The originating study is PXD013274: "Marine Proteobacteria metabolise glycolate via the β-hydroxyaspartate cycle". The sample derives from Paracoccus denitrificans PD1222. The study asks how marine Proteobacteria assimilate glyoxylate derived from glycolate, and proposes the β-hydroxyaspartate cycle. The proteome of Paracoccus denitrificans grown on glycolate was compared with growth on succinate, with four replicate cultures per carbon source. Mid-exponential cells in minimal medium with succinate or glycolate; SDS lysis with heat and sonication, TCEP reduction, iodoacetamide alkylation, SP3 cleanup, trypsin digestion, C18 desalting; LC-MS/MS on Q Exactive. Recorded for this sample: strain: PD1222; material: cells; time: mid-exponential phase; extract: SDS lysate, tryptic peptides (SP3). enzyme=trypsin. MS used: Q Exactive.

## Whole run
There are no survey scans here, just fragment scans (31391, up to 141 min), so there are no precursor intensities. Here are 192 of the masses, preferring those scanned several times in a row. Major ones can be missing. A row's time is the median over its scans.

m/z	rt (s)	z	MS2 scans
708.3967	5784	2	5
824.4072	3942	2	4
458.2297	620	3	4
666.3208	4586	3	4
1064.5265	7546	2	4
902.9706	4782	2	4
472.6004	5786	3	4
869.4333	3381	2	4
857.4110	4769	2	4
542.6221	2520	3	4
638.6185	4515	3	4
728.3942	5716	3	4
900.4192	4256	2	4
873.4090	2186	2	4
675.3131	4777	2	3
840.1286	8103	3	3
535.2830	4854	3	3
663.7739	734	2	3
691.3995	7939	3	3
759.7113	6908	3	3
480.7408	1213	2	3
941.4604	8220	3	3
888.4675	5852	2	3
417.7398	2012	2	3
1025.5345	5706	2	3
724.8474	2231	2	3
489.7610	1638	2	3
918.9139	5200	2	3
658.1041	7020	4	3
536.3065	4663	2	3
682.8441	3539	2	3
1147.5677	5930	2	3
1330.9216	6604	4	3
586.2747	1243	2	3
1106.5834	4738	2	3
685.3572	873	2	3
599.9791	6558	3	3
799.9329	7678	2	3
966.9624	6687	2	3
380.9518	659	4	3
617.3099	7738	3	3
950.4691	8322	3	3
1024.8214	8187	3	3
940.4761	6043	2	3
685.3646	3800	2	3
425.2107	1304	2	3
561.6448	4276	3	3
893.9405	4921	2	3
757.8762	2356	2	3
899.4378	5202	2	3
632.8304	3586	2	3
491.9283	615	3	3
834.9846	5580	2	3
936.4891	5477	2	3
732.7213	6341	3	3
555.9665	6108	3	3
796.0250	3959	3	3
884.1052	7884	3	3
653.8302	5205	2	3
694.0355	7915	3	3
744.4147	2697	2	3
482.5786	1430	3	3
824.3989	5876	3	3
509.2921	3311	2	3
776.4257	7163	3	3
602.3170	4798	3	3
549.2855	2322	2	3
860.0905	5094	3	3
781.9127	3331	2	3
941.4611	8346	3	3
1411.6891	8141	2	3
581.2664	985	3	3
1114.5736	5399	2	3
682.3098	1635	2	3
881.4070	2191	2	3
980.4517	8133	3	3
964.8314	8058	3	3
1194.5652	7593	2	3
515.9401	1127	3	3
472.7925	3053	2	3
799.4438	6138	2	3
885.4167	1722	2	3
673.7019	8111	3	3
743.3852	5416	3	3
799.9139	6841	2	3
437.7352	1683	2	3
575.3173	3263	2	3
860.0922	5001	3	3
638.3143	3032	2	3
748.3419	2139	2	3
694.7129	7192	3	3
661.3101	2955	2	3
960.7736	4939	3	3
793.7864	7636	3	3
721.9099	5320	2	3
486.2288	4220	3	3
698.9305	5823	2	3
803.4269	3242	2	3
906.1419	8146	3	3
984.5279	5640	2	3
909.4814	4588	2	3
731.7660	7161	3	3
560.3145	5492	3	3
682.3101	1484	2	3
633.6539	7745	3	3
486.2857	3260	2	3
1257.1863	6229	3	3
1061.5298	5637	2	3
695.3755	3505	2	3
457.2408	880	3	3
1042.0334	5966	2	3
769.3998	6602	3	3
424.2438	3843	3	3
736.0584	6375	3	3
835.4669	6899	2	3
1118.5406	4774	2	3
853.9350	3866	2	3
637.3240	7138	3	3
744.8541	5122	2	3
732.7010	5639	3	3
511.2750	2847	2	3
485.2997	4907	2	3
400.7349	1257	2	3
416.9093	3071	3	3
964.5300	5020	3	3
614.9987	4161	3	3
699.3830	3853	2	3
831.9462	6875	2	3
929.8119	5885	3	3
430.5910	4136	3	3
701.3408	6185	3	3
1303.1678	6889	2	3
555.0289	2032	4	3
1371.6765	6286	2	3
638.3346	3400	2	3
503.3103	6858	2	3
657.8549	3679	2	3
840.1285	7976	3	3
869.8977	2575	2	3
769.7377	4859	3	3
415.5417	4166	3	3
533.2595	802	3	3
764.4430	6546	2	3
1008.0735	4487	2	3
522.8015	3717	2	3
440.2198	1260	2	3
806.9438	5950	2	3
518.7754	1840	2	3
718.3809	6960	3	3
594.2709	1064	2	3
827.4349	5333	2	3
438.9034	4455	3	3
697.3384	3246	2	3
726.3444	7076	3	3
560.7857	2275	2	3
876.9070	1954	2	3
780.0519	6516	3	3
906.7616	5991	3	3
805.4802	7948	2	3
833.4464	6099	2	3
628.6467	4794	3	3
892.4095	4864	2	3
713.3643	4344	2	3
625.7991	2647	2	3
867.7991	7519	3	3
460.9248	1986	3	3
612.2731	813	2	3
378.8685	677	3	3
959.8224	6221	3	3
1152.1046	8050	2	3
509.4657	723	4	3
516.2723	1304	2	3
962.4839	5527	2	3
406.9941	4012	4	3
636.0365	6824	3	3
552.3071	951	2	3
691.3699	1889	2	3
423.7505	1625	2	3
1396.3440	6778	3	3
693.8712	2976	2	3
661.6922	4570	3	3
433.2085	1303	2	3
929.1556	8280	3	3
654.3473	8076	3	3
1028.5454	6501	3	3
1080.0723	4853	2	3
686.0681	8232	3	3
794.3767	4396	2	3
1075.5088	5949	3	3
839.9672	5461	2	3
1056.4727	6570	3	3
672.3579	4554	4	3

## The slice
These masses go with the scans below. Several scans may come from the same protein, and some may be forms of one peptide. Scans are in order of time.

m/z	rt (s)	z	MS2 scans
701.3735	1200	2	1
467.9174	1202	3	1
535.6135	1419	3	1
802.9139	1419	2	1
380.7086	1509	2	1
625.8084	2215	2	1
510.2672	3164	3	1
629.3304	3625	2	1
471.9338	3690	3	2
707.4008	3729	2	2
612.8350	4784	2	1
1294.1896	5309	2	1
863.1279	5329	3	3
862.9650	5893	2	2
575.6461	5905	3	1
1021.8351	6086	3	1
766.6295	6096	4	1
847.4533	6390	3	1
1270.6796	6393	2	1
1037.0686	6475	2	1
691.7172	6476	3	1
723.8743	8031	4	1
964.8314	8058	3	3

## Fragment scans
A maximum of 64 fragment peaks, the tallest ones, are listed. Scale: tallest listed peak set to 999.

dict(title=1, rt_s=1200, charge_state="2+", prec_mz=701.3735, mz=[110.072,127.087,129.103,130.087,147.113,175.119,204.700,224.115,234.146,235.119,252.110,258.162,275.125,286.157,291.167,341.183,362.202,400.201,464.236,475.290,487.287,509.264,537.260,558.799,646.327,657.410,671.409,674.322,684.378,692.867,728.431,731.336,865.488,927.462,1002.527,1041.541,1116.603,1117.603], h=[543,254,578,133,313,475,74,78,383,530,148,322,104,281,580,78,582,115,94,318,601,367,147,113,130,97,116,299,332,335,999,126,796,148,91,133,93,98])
Fragment matches: imm H at 110.07 | y1-H2O at 129.10 | y1-NH3 at 130.09 | y1 at 147.11 | internal NH-CO at 224.12 | y2 at 234.15 | internal NH at 252.11 | a2 at 258.16 | internal HH at 275.13 | b2 at 286.16 | y3 at 291.17 | y4 at 362.20 | b3 at 400.20 | b8 2+ at 464.24 | y5 at 475.29 | a4 at 509.26 | b4 at 537.26 | y11 2+ at 558.80 | a5 at 646.33 | y7 at 671.41 | b5 at 674.32 | parent-NH3 2+ at 692.87 | y8 at 728.43 | b6 at 731.34 | y9 at 865.49 | b8 at 927.46 | y11 at 1116.60 | y11 iso1 at 1117.60
Assignment: VWNHHGPVLAGSK
Assignment confidence: 99%

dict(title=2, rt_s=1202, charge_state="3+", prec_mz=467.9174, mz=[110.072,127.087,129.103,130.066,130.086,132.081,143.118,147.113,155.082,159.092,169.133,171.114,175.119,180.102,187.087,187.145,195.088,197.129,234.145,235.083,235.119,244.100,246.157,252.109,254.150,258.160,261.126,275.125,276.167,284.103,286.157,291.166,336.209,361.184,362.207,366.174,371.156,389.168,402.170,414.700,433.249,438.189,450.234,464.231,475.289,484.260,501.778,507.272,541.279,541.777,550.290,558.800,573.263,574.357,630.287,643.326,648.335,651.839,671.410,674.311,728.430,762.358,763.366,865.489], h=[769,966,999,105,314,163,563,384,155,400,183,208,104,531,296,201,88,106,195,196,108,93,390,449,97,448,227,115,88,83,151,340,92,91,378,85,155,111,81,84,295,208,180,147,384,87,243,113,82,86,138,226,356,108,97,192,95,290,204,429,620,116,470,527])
Same neutral mass as scan 1, at another charge and at about the same time. Recurring here: scan 1's y2, y3, y4, y5, y7, y8, y9 and y11 2+.
Fragment matches: imm H at 110.07 | internal GP-CO at 127.09 | y1-H2O at 129.10 | y1-NH3 at 130.09 | y1 at 147.11 | internal GP at 155.08 | imm W at 159.09 | internal PV-CO at 169.13 | internal HG at 195.09 | internal PV at 197.13 | y2 at 234.15 | internal NH at 252.11 | internal GPV at 254.15 | a2 at 258.16 | internal HH at 275.13 | b2 at 286.16 | y3 at 291.17 | y7 2+ at 336.21 | y4 at 362.21 | b6 2+ at 366.17 | internal NHH at 389.17 | b7 2+ at 414.70 | y9 2+ at 433.25 | internal WNH at 438.19 | b8 2+ at 464.23 | y5 at 475.29 | y10 2+ at 501.78 | y11-NH3 2+ at 550.29 | y11 2+ at 558.80 | y6 at 574.36 | y12-NH3 2+ at 643.33 | y12 2+ at 651.84 | y7 at 671.41 | b5 at 674.31 | y8 at 728.43 | y9 at 865.49
Assignment: VWNHHGPVLAGSK
Assignment confidence: 99%

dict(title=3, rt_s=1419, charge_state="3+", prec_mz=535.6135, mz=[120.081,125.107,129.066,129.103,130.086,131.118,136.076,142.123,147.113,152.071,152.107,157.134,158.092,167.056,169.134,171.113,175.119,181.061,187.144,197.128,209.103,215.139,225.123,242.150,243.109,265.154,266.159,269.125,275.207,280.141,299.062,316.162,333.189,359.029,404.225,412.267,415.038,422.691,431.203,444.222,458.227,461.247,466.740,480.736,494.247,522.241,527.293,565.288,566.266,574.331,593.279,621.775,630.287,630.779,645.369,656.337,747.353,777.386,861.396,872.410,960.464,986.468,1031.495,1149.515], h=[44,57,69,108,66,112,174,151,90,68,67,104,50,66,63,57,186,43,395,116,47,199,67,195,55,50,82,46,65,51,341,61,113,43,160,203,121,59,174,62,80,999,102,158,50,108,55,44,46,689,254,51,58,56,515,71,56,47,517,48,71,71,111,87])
Fragment matches: b2 at 129.07 | y1-NH3 at 158.09 | internal VA at 171.11 | y1 at 175.12 | internal AH at 209.10 | internal ALG at 242.15 | b3 at 243.11 | internal PGN at 269.13 | internal AAH at 280.14 | y3-NH3 at 316.16 | y3 at 333.19 | y4 at 404.23 | b10-NH3 2+ at 422.69 | b10 2+ at 431.20 | y5-NH3 at 444.22 | y5 at 461.25 | b11 2+ at 480.74 | a6 at 494.25 | b6 at 522.24 | a7 at 565.29 | y6 at 574.33 | b7 at 593.28 | y7 at 645.37 | b16-H2O 2+ at 656.34 | b9 at 747.35 | b10 at 861.40 | b11 at 960.46 | b12 at 1031.50
Assignment: AGNAAHAPGNVALGAGTR
Assignment confidence: 99%

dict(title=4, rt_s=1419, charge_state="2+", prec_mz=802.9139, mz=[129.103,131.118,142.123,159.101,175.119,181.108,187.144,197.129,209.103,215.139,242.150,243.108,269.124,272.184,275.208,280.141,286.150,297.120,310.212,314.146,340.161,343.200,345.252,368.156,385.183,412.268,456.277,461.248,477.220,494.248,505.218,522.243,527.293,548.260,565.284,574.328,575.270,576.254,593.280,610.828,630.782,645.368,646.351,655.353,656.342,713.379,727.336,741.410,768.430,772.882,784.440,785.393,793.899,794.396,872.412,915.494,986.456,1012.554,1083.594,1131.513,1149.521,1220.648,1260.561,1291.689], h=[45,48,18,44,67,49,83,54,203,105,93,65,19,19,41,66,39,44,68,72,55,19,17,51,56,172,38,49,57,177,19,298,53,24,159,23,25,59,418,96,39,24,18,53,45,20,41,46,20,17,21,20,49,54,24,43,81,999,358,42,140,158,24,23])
Same neutral mass as scan 3, at another charge and at about the same time. Recurring here: scan 3's b3, b6, b7, y1, y5, y6 and y7.
Fragment matches: y1 at 175.12 | internal AH-CO at 181.11 | internal AH at 209.10 | internal ALG at 242.15 | b3 at 243.11 | internal PGN at 269.12 | internal AAH at 280.14 | a4 at 286.15 | b4-NH3 at 297.12 | b4 at 314.15 | internal APGN at 340.16 | b5-NH3 at 368.16 | b5 at 385.18 | y5 at 461.25 | a6 at 494.25 | b6-NH3 at 505.22 | b6 at 522.24 | a7 at 565.28 | y6 at 574.33 | b7-H2O at 575.27 | b7-NH3 at 576.25 | b7 at 593.28 | y13 2+ at 610.83 | y7 at 645.37 | y14 2+ at 646.35 | parent-NH3 2+ at 794.40 | y10 at 915.49 | y11 at 1012.55 | y12 at 1083.59 | y13 at 1220.65 | y14 at 1291.69
Assignment: AGNAAHAPGNVALGAGTR
Assignment confidence: 99%

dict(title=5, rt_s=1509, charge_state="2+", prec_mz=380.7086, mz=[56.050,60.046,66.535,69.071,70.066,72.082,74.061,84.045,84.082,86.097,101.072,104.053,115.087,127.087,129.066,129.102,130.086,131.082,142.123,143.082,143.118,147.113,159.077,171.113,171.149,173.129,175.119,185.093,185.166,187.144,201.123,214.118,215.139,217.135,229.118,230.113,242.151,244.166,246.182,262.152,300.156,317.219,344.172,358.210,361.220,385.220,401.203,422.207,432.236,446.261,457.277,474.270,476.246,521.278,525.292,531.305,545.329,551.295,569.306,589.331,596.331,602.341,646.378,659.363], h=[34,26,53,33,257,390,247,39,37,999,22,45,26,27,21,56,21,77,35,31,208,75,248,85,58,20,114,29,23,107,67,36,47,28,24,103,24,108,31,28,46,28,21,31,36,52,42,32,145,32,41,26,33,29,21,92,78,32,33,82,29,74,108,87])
Fragment matches: imm V at 72.08 | a1 at 74.06 | a2 at 131.08 | b2 at 159.08 | y1 at 175.12 | b3 at 230.11 | internal AVA at 242.15 | y2-NH3 at 344.17 | y3 at 432.24 | y4 at 531.31 | y5 at 602.34 | y6 at 659.36
Assignment: TGAVAWR
Assignment confidence: 99%
Probably mixed in: LRDPSLVNPK (3+, m/z 380.22): y1 at 147.11 | y2 at 244.17 | y3 at 358.21 | b3 at 385.22 | y4 at 457.28 | b5 at 569.31

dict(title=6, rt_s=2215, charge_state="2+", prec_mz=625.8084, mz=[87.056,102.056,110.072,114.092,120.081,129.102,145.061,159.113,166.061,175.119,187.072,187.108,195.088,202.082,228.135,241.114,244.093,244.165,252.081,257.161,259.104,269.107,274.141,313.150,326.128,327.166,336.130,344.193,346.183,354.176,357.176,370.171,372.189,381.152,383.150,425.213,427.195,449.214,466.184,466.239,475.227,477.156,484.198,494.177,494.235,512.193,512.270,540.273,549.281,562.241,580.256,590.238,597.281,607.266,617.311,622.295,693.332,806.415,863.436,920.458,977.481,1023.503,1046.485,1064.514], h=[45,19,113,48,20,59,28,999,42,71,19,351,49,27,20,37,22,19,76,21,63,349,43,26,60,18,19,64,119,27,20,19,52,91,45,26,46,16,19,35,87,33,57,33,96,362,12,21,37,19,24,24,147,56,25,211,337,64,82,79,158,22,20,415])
Fragment matches: imm N at 87.06 | imm E at 102.06 | imm F at 120.08 | internal SG at 145.06 | a2 at 159.11 | y1 at 175.12 | internal EG at 187.07 | b2 at 187.11 | internal SGG at 202.08 | internal GGL at 228.14 | internal SGGG at 259.10 | b3 at 274.14 | b4-H2O at 313.15 | y3 at 346.18 | b5-H2O at 370.17 | b6-H2O at 427.20 | y4 at 475.23 | b7-H2O at 540.27 | y5 at 622.30 | y6 at 693.33 | y7 at 806.42 | y8 at 863.44 | y9 at 920.46 | y10 at 977.48 | y11 at 1064.51
Assignment: SVSGGGLAFEGNR
Assignment confidence: 99%

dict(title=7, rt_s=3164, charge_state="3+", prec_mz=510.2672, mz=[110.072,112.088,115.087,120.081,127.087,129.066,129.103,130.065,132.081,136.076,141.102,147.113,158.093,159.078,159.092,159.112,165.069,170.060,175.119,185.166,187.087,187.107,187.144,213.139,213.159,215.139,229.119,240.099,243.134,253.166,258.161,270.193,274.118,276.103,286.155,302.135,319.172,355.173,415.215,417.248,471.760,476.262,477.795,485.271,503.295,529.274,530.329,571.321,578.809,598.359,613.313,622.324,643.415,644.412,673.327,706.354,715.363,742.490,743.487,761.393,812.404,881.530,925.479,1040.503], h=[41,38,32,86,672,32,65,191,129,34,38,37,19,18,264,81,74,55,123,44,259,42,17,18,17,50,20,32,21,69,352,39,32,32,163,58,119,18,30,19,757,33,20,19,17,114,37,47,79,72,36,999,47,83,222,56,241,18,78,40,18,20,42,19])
Fragment matches: imm R-NH3 at 112.09 | internal AG at 129.07 | y1-NH3 at 158.09 | imm W at 159.09 | internal SV-CO at 159.11 | y1 at 175.12 | internal SV at 187.11 | internal DL at 229.12 | a2 at 258.16 | internal LR at 270.19 | internal WS at 274.12 | b2 at 286.16 | internal SVD at 302.14 | y3 at 319.17 | b3-H2O at 355.17 | y8 2+ at 415.22 | y9 2+ at 471.76 | y10 2+ at 529.27 | y11 2+ at 578.81 | y12-H2O 2+ at 613.31 | y12 2+ at 622.32 | y7 at 673.33 | y13-H2O 2+ at 706.35 | y13 2+ at 715.36 | y8-NH3 at 812.40 | y9-NH3 at 925.48
Assignment: VWSVDLRPAGESGR
Assignment confidence: 99%

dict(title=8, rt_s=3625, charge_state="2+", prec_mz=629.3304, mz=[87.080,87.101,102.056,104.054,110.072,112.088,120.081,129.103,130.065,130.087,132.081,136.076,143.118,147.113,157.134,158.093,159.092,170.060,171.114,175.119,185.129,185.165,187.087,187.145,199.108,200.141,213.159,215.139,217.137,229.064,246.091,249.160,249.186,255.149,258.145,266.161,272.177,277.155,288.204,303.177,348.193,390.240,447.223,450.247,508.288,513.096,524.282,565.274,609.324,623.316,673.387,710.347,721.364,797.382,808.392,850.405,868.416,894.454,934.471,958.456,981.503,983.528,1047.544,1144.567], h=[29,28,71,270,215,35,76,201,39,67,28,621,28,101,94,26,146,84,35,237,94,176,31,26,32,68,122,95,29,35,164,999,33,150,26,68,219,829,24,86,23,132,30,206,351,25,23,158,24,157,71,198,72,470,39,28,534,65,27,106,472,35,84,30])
Fragment matches: imm R-NH3 at 112.09 | imm Y at 136.08 | internal LA-CO at 157.13 | y1-NH3 at 158.09 | y1 at 175.12 | internal LA at 185.13 | a2 at 249.16 | b2 at 277.16 | y2 at 288.20 | internal YLA at 348.19 | b3 at 390.24 | y4 at 508.29 | y5 at 623.32 | y6 at 710.35 | y7 at 797.38 | y8-H2O at 850.41 | y8 at 868.42 | y9 at 981.50 | y10 at 1144.57
Assignment: LYLASSDGYLR
Assignment confidence: 99%

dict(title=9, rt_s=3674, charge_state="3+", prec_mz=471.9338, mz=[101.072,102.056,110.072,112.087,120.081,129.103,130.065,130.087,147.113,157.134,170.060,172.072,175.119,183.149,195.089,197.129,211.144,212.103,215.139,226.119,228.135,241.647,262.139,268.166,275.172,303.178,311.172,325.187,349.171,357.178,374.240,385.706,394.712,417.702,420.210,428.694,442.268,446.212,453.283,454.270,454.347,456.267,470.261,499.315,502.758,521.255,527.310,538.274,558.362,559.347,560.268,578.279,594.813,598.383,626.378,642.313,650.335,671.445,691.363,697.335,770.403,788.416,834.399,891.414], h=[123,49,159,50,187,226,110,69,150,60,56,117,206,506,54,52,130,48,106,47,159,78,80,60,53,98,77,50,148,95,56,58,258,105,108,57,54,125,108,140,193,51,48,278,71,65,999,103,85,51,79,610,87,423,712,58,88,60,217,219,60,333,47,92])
Fragment matches: imm R-NH3 at 112.09 | y1-H2O at 129.10 | y1-NH3 at 130.09 | y1 at 147.11 | internal PI-CO at 183.15 | internal VP at 197.13 | internal PI at 211.14 | y2 at 262.14 | internal AVP at 268.17 | y3 at 349.17 | y8-H2O 2+ at 385.71 | y8 2+ at 394.71 | y4 at 420.21 | a4 at 499.32 | y5 at 521.26 | b4 at 527.31 | y6-H2O at 560.27 | y6 at 578.28 | a5 at 598.38 | b5 at 626.38 | y7 at 691.36 | y8-H2O at 770.40 | y8 at 788.42
Assignment: RLWAVPIGTASDK
Assignment confidence: 99%
Probably mixed in: IEGGLVQLALGHGAQHER (4+, m/z 472.01): y1 at 175.12 | b4 at 357.18 | b5 at 470.26 | y6 at 697.34 | y7 at 834.40 | y8 at 891.41

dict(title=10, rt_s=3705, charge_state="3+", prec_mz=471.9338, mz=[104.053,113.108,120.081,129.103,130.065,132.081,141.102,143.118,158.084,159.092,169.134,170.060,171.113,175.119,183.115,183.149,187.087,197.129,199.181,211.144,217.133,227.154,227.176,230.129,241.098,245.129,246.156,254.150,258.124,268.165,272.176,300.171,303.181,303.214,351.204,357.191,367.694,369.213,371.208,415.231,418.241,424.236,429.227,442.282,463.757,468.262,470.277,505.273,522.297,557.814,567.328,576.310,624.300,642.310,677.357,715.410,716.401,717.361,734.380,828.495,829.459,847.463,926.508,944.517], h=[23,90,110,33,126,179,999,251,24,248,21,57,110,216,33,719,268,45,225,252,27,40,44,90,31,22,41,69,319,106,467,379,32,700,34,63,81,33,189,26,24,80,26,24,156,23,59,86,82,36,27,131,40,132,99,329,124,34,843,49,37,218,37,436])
Fragment matches: internal AV-CO at 143.12 | imm W at 159.09 | internal VP-CO at 169.13 | internal AV at 171.11 | y1 at 175.12 | internal PI-CO at 183.15 | internal VP at 197.13 | internal PI at 211.14 | internal WA-CO at 230.13 | internal WA at 258.12 | internal AVP at 268.17 | a2 at 272.18 | b2 at 300.17 | y2 at 303.21 | internal WAV at 357.19 | y7 2+ at 367.69 | internal PIGT at 369.21 | b3 at 371.21 | y8-H2O 2+ at 415.23 | y3 at 418.24 | y8 2+ at 424.24 | a4 at 442.28 | y9-H2O 2+ at 463.76 | b4 at 470.28 | y4 at 505.27 | y10 2+ at 522.30 | y11 2+ at 557.81 | b5 at 567.33 | y5 at 576.31 | y6 at 677.36 | y7 at 734.38 | y8-H2O at 829.46 | y8 at 847.46 | y9-H2O at 926.51 | y9 at 944.52
Assignment: LWAVPIGTASDKR
Assignment confidence: 99%

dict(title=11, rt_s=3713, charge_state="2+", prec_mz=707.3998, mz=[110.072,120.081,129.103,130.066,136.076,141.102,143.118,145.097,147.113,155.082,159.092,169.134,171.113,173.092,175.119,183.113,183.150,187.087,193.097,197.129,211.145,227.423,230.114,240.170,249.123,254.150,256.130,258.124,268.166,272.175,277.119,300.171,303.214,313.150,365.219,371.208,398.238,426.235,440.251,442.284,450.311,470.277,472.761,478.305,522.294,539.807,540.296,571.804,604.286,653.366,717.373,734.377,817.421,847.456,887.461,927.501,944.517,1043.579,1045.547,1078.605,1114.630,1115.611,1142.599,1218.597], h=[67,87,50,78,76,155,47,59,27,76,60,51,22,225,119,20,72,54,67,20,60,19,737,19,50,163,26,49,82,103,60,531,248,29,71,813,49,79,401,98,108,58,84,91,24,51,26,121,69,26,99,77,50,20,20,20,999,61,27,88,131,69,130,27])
Same neutral mass as scan 10, at another charge and at about the same time. Recurring here: scan 10's b3, b4, y1, y2, y7, y8, y9 and y10 2+.
Fragment matches: internal AV-CO at 143.12 | imm W at 159.09 | internal VP-CO at 169.13 | internal AV at 171.11 | y1 at 175.12 | internal PI-CO at 183.15 | internal VP at 197.13 | internal PI at 211.15 | internal GTA at 230.11 | internal WA at 258.12 | internal AVP at 268.17 | a2 at 272.18 | b2 at 300.17 | y2 at 303.21 | b3 at 371.21 | internal PIGTA at 440.25 | a4 at 442.28 | b4 at 470.28 | y9 2+ at 472.76 | y10 2+ at 522.29 | y7 at 734.38 | y8 at 847.46 | y9-NH3 at 927.50 | y9 at 944.52 | y10 at 1043.58 | y11 at 1114.63
Assignment: LWAVPIGTASDKR
Assignment confidence: 99%
Probably mixed in: TAVPGTGIIAGGPM(ox)R (2+, m/z 707.38): b2 at 173.09 | b5 at 426.24 | y6 at 604.29 | y7 at 717.37 | y11 at 1045.55 | y12 at 1142.60

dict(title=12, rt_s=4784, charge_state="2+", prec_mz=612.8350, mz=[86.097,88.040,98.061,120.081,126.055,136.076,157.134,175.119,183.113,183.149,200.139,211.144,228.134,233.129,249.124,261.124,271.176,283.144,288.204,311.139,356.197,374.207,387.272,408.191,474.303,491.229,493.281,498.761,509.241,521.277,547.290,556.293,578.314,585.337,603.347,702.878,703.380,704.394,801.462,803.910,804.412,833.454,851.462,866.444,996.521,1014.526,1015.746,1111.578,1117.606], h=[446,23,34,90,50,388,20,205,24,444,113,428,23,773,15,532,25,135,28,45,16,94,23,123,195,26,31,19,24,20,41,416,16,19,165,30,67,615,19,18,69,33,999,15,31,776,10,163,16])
Fragment matches: imm L/I at 86.10 | imm F at 120.08 | imm Y at 136.08 | y1 at 175.12 | a2 at 183.15 | b2 at 211.14 | internal PY-CO at 233.13 | internal FT at 249.12 | internal PY at 261.12 | y2-NH3 at 271.18 | internal YF-CO at 283.14 | y2 at 288.20 | internal YF at 311.14 | b3-H2O at 356.20 | b3 at 374.21 | y3 at 387.27 | internal PYF at 408.19 | y4 at 474.30 | a4 at 493.28 | y8-H2O 2+ at 498.76 | internal PYFT at 509.24 | b4 at 521.28 | y9-H2O 2+ at 547.29 | y9 2+ at 556.29 | y5-H2O at 585.34 | y5 at 603.35 | y6 at 704.39 | y7-H2O at 833.45 | y7 at 851.46 | y8-H2O at 996.52 | y8 at 1014.53 | y9 at 1111.58
Assignment: LPYFTESVIR
Assignment confidence: 99%

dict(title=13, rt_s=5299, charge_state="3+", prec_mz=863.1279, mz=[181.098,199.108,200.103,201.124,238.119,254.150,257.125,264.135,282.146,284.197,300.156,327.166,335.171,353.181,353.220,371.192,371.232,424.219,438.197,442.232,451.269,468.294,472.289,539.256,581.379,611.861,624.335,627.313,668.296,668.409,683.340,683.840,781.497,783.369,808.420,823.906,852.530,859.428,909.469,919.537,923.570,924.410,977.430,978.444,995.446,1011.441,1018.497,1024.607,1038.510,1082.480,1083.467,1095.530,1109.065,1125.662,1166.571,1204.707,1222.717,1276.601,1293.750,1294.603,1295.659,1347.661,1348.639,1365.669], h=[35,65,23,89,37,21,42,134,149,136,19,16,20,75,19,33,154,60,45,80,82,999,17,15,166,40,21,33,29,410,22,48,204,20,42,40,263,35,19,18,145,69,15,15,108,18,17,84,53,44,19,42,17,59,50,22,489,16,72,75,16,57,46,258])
Fragment matches: internal PT-H2O at 181.10 | internal PT at 199.11 | internal AQ at 200.10 | internal LS at 201.12 | internal GAQ at 257.13 | internal PTT-H2O at 282.15 | b3 at 284.20 | internal PTT at 300.16 | internal GPAT at 327.17 | b4-H2O at 353.22 | internal APTT at 371.19 | b4 at 371.23 | internal PDGPA at 438.20 | internal PTTAA at 442.23 | y4-NH3 at 451.27 | y4 at 468.29 | y5 at 581.38 | y12 2+ at 611.86 | y6 at 668.41 | y7 at 781.50 | b9 at 808.42 | y8 at 852.53 | b10 at 909.47 | y9 at 923.57 | y10 at 1024.61 | b11 at 1038.51 | b12 at 1095.53 | y11 at 1125.66 | b13 at 1166.57 | y12-H2O at 1204.71 | y12 at 1222.72 | y13 at 1293.75 | b15-H2O at 1347.66 | b15-NH3 at 1348.64 | b15 at 1365.67
Assignment: AVLSPDGPATEGAQAPTTAALSLPPVR
Assignment confidence: 99%

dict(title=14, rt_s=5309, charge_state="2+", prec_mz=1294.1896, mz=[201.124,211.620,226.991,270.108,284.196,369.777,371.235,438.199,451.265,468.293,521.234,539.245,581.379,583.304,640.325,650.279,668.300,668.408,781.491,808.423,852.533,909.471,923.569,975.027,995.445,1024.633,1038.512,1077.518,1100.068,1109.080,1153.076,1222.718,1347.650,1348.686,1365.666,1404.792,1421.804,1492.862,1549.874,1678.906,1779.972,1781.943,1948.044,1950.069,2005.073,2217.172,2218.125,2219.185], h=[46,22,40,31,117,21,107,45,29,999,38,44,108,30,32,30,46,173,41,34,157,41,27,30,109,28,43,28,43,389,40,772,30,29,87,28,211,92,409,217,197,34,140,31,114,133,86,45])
The same neutral mass as scan 13, in a different charge state and at about the same time. Recurring here: that scan's b15, y4, y5, y6, y7, y8, y9 and y12.
Fragment matches: internal LS at 201.12 | internal PDG at 270.11 | b3 at 284.20 | b4 at 371.24 | internal PDGPA at 438.20 | y4-NH3 at 451.27 | y4 at 468.29 | internal PDGPAT at 539.25 | y5 at 581.38 | b6 at 583.30 | b7 at 640.33 | y6 at 668.41 | y7 at 781.49 | b9 at 808.42 | y8 at 852.53 | b10 at 909.47 | y9 at 923.57 | y10 at 1024.63 | b11 at 1038.51 | b12-H2O at 1077.52 | y23-H2O 2+ at 1100.07 | y23 2+ at 1109.08 | y12 at 1222.72 | b15-H2O at 1347.65 | b15 at 1365.67 | y14-NH3 at 1404.79 | y14 at 1421.80 | y15 at 1492.86 | y16 at 1549.87 | y17 at 1678.91 | y18 at 1779.97 | y20 at 1948.04 | y21 at 2005.07 | b24 at 2217.17
Assignment: AVLSPDGPATEGAQAPTTAALSLPPVR
Assignment confidence: 99%

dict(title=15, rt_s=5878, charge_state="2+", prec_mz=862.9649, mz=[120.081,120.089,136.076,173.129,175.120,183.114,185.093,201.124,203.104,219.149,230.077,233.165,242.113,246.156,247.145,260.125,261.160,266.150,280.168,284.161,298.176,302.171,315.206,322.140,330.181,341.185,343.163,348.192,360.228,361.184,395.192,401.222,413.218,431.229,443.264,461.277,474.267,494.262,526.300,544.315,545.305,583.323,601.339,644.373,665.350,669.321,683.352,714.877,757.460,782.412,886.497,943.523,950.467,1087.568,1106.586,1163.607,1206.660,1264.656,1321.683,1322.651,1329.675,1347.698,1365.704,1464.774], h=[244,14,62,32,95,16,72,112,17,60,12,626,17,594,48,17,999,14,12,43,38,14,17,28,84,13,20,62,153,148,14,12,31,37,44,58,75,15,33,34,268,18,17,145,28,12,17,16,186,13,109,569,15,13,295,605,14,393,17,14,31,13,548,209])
Fragment matches: imm F at 120.08 | imm Y at 136.08 | internal VT-CO at 173.13 | y1 at 175.12 | internal VT-H2O at 183.11 | internal TT-H2O at 185.09 | internal VT at 201.12 | internal TT at 203.10 | internal FV-CO at 219.15 | a2 at 233.17 | internal TTG-H2O at 242.11 | y2 at 246.16 | internal FV at 247.15 | internal TTG at 260.13 | b2 at 261.16 | internal VTT-H2O at 284.16 | internal VTT at 302.17 | internal TGY at 322.14 | internal FVT-H2O at 330.18 | internal FVT at 348.19 | b3 at 360.23 | y3 at 361.18 | b4-H2O at 443.26 | b4 at 461.28 | y4 at 474.27 | b5-H2O at 544.32 | y5 at 545.31 | b6-H2O at 601.34 | y6 at 644.37 | y13 2+ at 683.35 | y7 at 757.46 | b7 at 782.41 | y8 at 886.50 | y9 at 943.52 | b9-H2O at 950.47 | y10 at 1106.59 | y11 at 1163.61 | y12 at 1264.66 | y13-H2O at 1347.70 | y13 at 1365.70 | y14 at 1464.77
Assignment: IFVTTGYGELVALDAR
Assignment confidence: 99%

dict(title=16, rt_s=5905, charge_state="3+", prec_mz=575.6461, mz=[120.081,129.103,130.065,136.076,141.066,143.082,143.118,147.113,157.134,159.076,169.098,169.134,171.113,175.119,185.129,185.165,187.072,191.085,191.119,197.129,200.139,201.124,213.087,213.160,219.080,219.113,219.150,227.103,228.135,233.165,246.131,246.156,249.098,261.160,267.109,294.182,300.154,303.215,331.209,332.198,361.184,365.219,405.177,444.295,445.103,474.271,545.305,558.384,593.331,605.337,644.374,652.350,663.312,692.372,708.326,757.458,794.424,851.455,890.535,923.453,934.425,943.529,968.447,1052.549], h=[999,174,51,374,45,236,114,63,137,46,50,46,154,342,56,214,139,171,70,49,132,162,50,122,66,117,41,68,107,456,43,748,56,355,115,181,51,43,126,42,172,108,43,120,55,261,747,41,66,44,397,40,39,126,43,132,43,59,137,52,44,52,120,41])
Same neutral mass as scan 15, at another charge and at about the same time. Recurring here: that scan's y1, y2, y3, y4, y5, y6, y7 and y9.
Fragment matches: imm F at 120.08 | imm Y at 136.08 | internal TG-H2O at 141.07 | internal VA-CO at 143.12 | internal AL-CO at 157.13 | internal TG at 159.08 | internal VA at 171.11 | y1 at 175.12 | internal AL at 185.13 | internal LV-CO at 185.17 | internal GE at 187.07 | internal VT at 201.12 | internal LV at 213.16 | a2 at 233.17 | y2 at 246.16 | b2 at 261.16 | internal GEL at 300.15 | y3 at 361.18 | y4 at 474.27 | y5 at 545.31 | y6 at 644.37 | y7 at 757.46 | y9 at 943.53
Assignment: IFVTTGYGELVALDAR
Assignment confidence: 99%

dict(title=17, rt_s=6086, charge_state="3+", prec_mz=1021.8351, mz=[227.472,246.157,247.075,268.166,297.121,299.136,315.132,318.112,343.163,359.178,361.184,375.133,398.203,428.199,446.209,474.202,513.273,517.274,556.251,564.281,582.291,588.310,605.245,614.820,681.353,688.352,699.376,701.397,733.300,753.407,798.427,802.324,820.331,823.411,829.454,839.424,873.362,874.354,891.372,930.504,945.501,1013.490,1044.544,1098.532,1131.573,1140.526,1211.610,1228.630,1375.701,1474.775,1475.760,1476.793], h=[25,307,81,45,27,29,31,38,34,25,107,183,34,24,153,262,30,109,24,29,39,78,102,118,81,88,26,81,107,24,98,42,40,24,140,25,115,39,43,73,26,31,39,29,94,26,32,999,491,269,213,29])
Fragment matches: y2 at 246.16 | b2 at 247.08 | internal PAV at 268.17 | internal PSN at 299.14 | b3 at 318.11 | internal AGVD at 343.16 | internal MAGV at 359.18 | y3 at 361.18 | b4 at 375.13 | a5 at 446.21 | b5 at 474.20 | y5 at 517.27 | y6 at 588.31 | b6 at 605.25 | y13 2+ at 614.82 | y14 2+ at 688.35 | y7 at 701.40 | b8 at 733.30 | b9-H2O at 802.32 | b9 at 820.33 | y9 at 829.45 | b10-H2O at 873.36 | b10 at 891.37 | y10 at 930.50 | y11 at 1044.54 | y12 at 1131.57 | b13-H2O at 1140.53 | y13-NH3 at 1211.61 | y13 at 1228.63 | y14 at 1375.70 | y15 at 1474.78
Assignment: DMAGVMGASAPAVSGSTVVFPSNTGALAGVDAR
Assignment confidence: 99%

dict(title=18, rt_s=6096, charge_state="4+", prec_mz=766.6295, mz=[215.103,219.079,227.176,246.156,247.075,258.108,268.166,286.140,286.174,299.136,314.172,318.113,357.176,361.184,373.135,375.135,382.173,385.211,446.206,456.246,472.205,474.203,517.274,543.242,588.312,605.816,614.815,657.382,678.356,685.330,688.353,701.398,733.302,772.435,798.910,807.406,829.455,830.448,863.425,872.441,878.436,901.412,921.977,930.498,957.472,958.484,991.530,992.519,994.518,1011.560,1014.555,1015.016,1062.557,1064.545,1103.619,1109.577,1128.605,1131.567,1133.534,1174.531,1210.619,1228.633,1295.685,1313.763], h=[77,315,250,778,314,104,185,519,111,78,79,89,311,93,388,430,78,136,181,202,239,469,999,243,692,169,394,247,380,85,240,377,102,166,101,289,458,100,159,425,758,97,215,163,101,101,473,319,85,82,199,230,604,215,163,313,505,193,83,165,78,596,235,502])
Same neutral mass as scan 17, in a different charge state and at about the same time. Shared peaks include scan 17's y5, y6, y7, y9, y10, y13, y13 2+ and y14 2+.
Fragment matches: internal VD at 215.10 | a2 at 219.08 | y2 at 246.16 | b2 at 247.08 | internal PAV at 268.17 | internal VDA at 286.14 | internal PSN at 299.14 | b3 at 318.11 | y3 at 361.18 | b4 at 375.14 | a5 at 446.21 | b5 at 474.20 | y5 at 517.27 | y6 at 588.31 | y13-H2O 2+ at 605.82 | y13 2+ at 614.82 | y14 2+ at 688.35 | y7 at 701.40 | b8 at 733.30 | y8 at 772.44 | y9 at 829.46 | y10 at 930.50 | y21-NH3 2+ at 994.52 | y13-H2O at 1210.62 | y13 at 1228.63
Assignment: DMAGVMGASAPAVSGSTVVFPSNTGALAGVDAR
Assignment confidence: 99%

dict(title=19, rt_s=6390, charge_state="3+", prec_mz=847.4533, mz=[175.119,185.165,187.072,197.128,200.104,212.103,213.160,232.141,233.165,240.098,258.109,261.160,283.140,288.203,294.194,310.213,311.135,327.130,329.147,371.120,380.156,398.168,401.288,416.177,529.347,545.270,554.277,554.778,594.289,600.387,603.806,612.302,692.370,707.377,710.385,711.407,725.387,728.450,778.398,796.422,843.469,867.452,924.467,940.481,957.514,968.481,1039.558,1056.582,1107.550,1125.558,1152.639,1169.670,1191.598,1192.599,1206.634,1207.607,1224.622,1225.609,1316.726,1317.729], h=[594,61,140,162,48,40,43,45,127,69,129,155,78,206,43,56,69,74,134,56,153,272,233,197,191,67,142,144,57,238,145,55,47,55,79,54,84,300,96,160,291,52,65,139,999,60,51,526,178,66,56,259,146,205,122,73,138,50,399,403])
Fragment matches: y1 at 175.12 | internal VL-CO at 185.17 | b2 at 187.07 | internal PV at 197.13 | internal QA at 200.10 | internal VL at 213.16 | internal FL-CO at 233.17 | b3-H2O at 240.10 | b3 at 258.11 | internal FL at 261.16 | y2 at 288.20 | internal PVL at 310.21 | b4-H2O at 311.14 | b4 at 329.15 | b5-H2O at 398.17 | y3 at 401.29 | b5 at 416.18 | y4 at 529.35 | b7-H2O at 594.29 | y5 at 600.39 | b7 at 612.30 | b8-H2O at 707.38 | y6-NH3 at 711.41 | b8 at 725.39 | y6 at 728.45 | b9 at 796.42 | y7 at 843.47 | b10 at 867.45 | y8-NH3 at 940.48 | y8 at 957.51 | y9-NH3 at 1039.56 | y9 at 1056.58 | b13-H2O at 1107.55 | b13 at 1125.56 | y10-NH3 at 1152.64 | y10 at 1169.67 | b14-NH3 at 1207.61 | b14 at 1224.62 | y11 at 1316.73 | y11 iso1 at 1317.73
Assignment: EGAASPVLAAGNSVFLVNDQAQLIR
Assignment confidence: 99%

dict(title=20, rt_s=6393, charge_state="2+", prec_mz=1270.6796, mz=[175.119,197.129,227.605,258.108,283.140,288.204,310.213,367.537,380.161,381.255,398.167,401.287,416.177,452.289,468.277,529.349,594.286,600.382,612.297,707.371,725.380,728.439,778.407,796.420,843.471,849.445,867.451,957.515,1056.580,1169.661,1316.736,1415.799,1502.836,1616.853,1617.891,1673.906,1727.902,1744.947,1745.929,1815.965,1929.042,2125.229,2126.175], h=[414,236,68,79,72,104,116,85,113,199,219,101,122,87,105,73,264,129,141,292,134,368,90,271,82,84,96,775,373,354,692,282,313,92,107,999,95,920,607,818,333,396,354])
Same neutral mass as scan 19, at another charge and at about the same time. Shared peaks include scan 19's y4, y5, y6, y7, y8, y9, y10 and y11.
Fragment matches: y1 at 175.12 | internal PV at 197.13 | b3 at 258.11 | y2 at 288.20 | internal PVL at 310.21 | b5-H2O at 398.17 | y3 at 401.29 | b5 at 416.18 | internal PVLAA at 452.29 | y4 at 529.35 | b7-H2O at 594.29 | y5 at 600.38 | b7 at 612.30 | b8-H2O at 707.37 | b8 at 725.38 | y6 at 728.44 | b9-H2O at 778.41 | b9 at 796.42 | y7 at 843.47 | b10-H2O at 849.45 | b10 at 867.45 | y8 at 957.52 | y9 at 1056.58 | y10 at 1169.66 | y11 at 1316.74 | y12 at 1415.80 | y13 at 1502.84 | y14 at 1616.85 | y15 at 1673.91 | y16-NH3 at 1727.90 | y16 at 1744.95 | y17 at 1815.97 | y18 at 1929.04
Assignment: EGAASPVLAAGNSVFLVNDQAQLIR
Assignment confidence: 99%

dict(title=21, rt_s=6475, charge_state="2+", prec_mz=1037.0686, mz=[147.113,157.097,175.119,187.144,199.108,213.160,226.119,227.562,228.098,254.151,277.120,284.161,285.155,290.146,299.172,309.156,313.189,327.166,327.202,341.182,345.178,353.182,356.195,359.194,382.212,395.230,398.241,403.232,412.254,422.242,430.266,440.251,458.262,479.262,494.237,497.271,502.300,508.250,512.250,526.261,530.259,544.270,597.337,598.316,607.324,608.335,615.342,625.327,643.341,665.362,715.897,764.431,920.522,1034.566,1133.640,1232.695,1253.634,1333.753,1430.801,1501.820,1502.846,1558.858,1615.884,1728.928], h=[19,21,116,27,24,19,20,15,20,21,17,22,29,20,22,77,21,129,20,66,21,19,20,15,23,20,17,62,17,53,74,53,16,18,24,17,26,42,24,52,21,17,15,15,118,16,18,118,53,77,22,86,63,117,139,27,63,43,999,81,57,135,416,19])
Fragment matches: b2 at 157.10 | y1 at 175.12 | internal PT at 199.11 | internal VL at 213.16 | b3-H2O at 226.12 | y2 at 290.15 | internal IGGA at 299.17 | internal VVN at 313.19 | b4-H2O at 327.17 | b4 at 345.18 | internal GSTI at 359.19 | y3 at 403.23 | a5 at 430.27 | b5-H2O at 440.25 | b5 at 458.26 | b6-H2O at 497.27 | y4 at 502.30 | y11-NH3 2+ at 608.34 | b8-H2O at 625.33 | b8 at 643.34 | y5 at 665.36 | y6 at 764.43 | y8 at 920.52 | y9 at 1034.57 | y10 at 1133.64 | y11 at 1232.70 | y12 at 1333.75 | y13 at 1430.80 | y15 at 1558.86 | y16 at 1615.88
Assignment: VGSTIGGAPTVVNGVVYVLDR
Assignment confidence: 99%

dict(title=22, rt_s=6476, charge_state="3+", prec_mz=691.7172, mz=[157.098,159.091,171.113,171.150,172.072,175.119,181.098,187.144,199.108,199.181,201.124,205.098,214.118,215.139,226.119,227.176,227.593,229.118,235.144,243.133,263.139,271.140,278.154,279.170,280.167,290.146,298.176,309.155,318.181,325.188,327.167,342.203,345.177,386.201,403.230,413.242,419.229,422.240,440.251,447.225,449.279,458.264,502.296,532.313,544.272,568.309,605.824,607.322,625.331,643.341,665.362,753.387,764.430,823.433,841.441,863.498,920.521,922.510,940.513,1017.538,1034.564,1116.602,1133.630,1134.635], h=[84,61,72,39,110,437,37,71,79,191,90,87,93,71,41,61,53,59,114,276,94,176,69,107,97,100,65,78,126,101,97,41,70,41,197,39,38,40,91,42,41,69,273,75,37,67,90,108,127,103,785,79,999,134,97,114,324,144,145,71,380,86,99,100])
Same neutral mass as scan 21, at another charge and at about the same time. Shared peaks include that scan's y2, y3, y4, y5, y6, y8, y9 and y10.
Fragment matches: b2 at 157.10 | internal IG at 171.11 | internal NG at 172.07 | y1 at 175.12 | internal PT-H2O at 181.10 | internal TI-CO at 187.14 | internal PT at 199.11 | internal TV at 201.12 | internal VN at 214.12 | internal TI at 215.14 | b3-H2O at 226.12 | internal LD at 229.12 | internal VY-CO at 235.14 | internal VY at 263.14 | internal VNG at 271.14 | internal PTV-H2O at 280.17 | y2 at 290.15 | internal PTV at 298.18 | b4-H2O at 327.17 | b4 at 345.18 | y3-NH3 at 386.20 | y3 at 403.23 | internal GVVY at 419.23 | b5-H2O at 440.25 | b5 at 458.26 | y4 at 502.30 | internal PTVVNG at 568.31 | b8-H2O at 625.33 | b8 at 643.34 | y5 at 665.36 | y6 at 764.43 | b10-H2O at 823.43 | b10 at 841.44 | y7 at 863.50 | y8 at 920.52 | b11 at 940.51 | y9-NH3 at 1017.54 | y9 at 1034.56 | y10-NH3 at 1116.60 | y10 at 1133.63 | y10 iso1 at 1134.64
Assignment: VGSTIGGAPTVVNGVVYVLDR
Assignment confidence: 99%

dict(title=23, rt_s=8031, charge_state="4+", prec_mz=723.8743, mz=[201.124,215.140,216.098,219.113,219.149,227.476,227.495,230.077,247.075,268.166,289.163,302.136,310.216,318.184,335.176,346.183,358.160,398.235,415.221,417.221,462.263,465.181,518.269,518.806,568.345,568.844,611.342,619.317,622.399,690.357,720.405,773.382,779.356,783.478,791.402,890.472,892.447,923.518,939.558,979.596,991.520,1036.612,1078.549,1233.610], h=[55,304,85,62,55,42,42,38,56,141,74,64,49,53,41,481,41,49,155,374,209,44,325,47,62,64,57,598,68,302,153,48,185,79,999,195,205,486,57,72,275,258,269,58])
Fragment matches: internal TV at 201.12 | b2 at 215.14 | internal SQ at 216.10 | internal FA at 219.11 | internal MD at 247.08 | b3-H2O at 268.17 | y3 at 289.16 | internal TAE at 302.14 | internal PIV at 310.22 | internal VFA at 318.18 | y4 at 346.18 | b4 at 415.22 | y5 at 417.22 | internal FAMD at 465.18 | y6 at 518.27 | y7 at 619.32 | y8 at 690.36 | y9 at 791.40 | y10 at 890.47 | b10 at 923.52 | y11 at 991.52 | b11 at 1036.61 | y12 at 1078.55
Assignment: ITAEPIVAAGLVFAMDSQSTVTATTAGGGR
Assignment confidence: 90%

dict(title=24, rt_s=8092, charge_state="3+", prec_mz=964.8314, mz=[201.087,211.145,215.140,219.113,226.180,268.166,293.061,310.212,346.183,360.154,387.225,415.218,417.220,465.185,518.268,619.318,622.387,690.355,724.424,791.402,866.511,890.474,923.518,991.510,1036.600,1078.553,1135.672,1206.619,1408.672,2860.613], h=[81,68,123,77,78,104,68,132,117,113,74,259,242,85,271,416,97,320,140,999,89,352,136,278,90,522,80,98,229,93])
The same neutral mass as scan 23, at another charge. Recurring here: that scan's y5, y6, y7, y8, y9, y10, y11 and y12.
Fragment matches: internal AE at 201.09 | internal PI at 211.15 | b2 at 215.14 | internal FA at 219.11 | b3-H2O at 268.17 | internal PIV at 310.21 | y4 at 346.18 | a4 at 387.23 | b4 at 415.22 | y5 at 417.22 | y6 at 518.27 | y7 at 619.32 | y8 at 690.36 | b7 at 724.42 | y9 at 791.40 | b9 at 866.51 | y10 at 890.47 | b10 at 923.52 | y11 at 991.51 | b11 at 1036.60 | y12 at 1078.55 | b12 at 1135.67 | y13 at 1206.62 | y15 at 1408.67
Assignment: ITAEPIVAAGLVFAMDSQSTVTATTAGGGR
Assignment confidence: 99%

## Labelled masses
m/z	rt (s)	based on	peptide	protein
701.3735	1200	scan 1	VWNHHGPVLAGSK	Pyrrolo-quinoline quinone (A1B4R9)
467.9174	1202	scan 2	VWNHHGPVLAGSK	Pyrrolo-quinoline quinone (A1B4R9)
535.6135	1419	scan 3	AGNAAHAPGNVALGAGTR	Pyrrolo-quinoline quinone (A1B4R9)
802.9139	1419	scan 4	AGNAAHAPGNVALGAGTR	Pyrrolo-quinoline quinone (A1B4R9)
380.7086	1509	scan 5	TGAVAWR	Pyrrolo-quinoline quinone (A1B4R9)
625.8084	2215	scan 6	SVSGGGLAFEGNR	Pyrrolo-quinoline quinone (A1B4R9)
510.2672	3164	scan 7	VWSVDLRPAGESGR	Pyrrolo-quinoline quinone (A1B4R9)
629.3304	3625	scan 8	LYLASSDGYLR	Pyrrolo-quinoline quinone (A1B4R9)
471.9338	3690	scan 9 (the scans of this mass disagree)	RLWAVPIGTASDK	Pyrrolo-quinoline quinone (A1B4R9)
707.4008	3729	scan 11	LWAVPIGTASDKR	Pyrrolo-quinoline quinone (A1B4R9)
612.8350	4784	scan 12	LPYFTESVIR	Pyrrolo-quinoline quinone (A1B4R9)
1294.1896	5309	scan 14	AVLSPDGPATEGAQAPTTAALSLPPVR	Pyrrolo-quinoline quinone (A1B4R9)
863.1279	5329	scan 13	AVLSPDGPATEGAQAPTTAALSLPPVR	Pyrrolo-quinoline quinone (A1B4R9)
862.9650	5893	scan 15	IFVTTGYGELVALDAR	Pyrrolo-quinoline quinone (A1B4R9)
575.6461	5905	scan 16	IFVTTGYGELVALDAR	Pyrrolo-quinoline quinone (A1B4R9)
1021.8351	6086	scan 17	DMAGVMGASAPAVSGSTVVFPSNTGALAGVDAR	Pyrrolo-quinoline quinone (A1B4R9)
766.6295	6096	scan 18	DMAGVMGASAPAVSGSTVVFPSNTGALAGVDAR	Pyrrolo-quinoline quinone (A1B4R9)
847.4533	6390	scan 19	EGAASPVLAAGNSVFLVNDQAQLIR	Pyrrolo-quinoline quinone (A1B4R9)
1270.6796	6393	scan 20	EGAASPVLAAGNSVFLVNDQAQLIR	Pyrrolo-quinoline quinone (A1B4R9)
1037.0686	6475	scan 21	VGSTIGGAPTVVNGVVYVLDR	Pyrrolo-quinoline quinone (A1B4R9)
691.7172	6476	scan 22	VGSTIGGAPTVVNGVVYVLDR	Pyrrolo-quinoline quinone (A1B4R9)
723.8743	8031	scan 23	ITAEPIVAAGLVFAMDSQSTVTATTAGGGR	Pyrrolo-quinoline quinone (A1B4R9)
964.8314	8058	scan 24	ITAEPIVAAGLVFAMDSQSTVTATTAGGGR	Pyrrolo-quinoline quinone (A1B4R9)

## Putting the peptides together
- Scans 1, 2, 3, 4, 5, 6, 7, 8, 9, 10, 11, 12, 13, 14, 15, 16, 17, 18, 19, 20, 21, 22, 23 and 24: 15 peptides of Pyrrolo-quinoline quinone (Pden_2426, A1B4R9). These scans cover residues 35-61, 70-101, 104-183, 186-206, 229-261, 322-346, 360-369 and 374-397 of its 440 residues.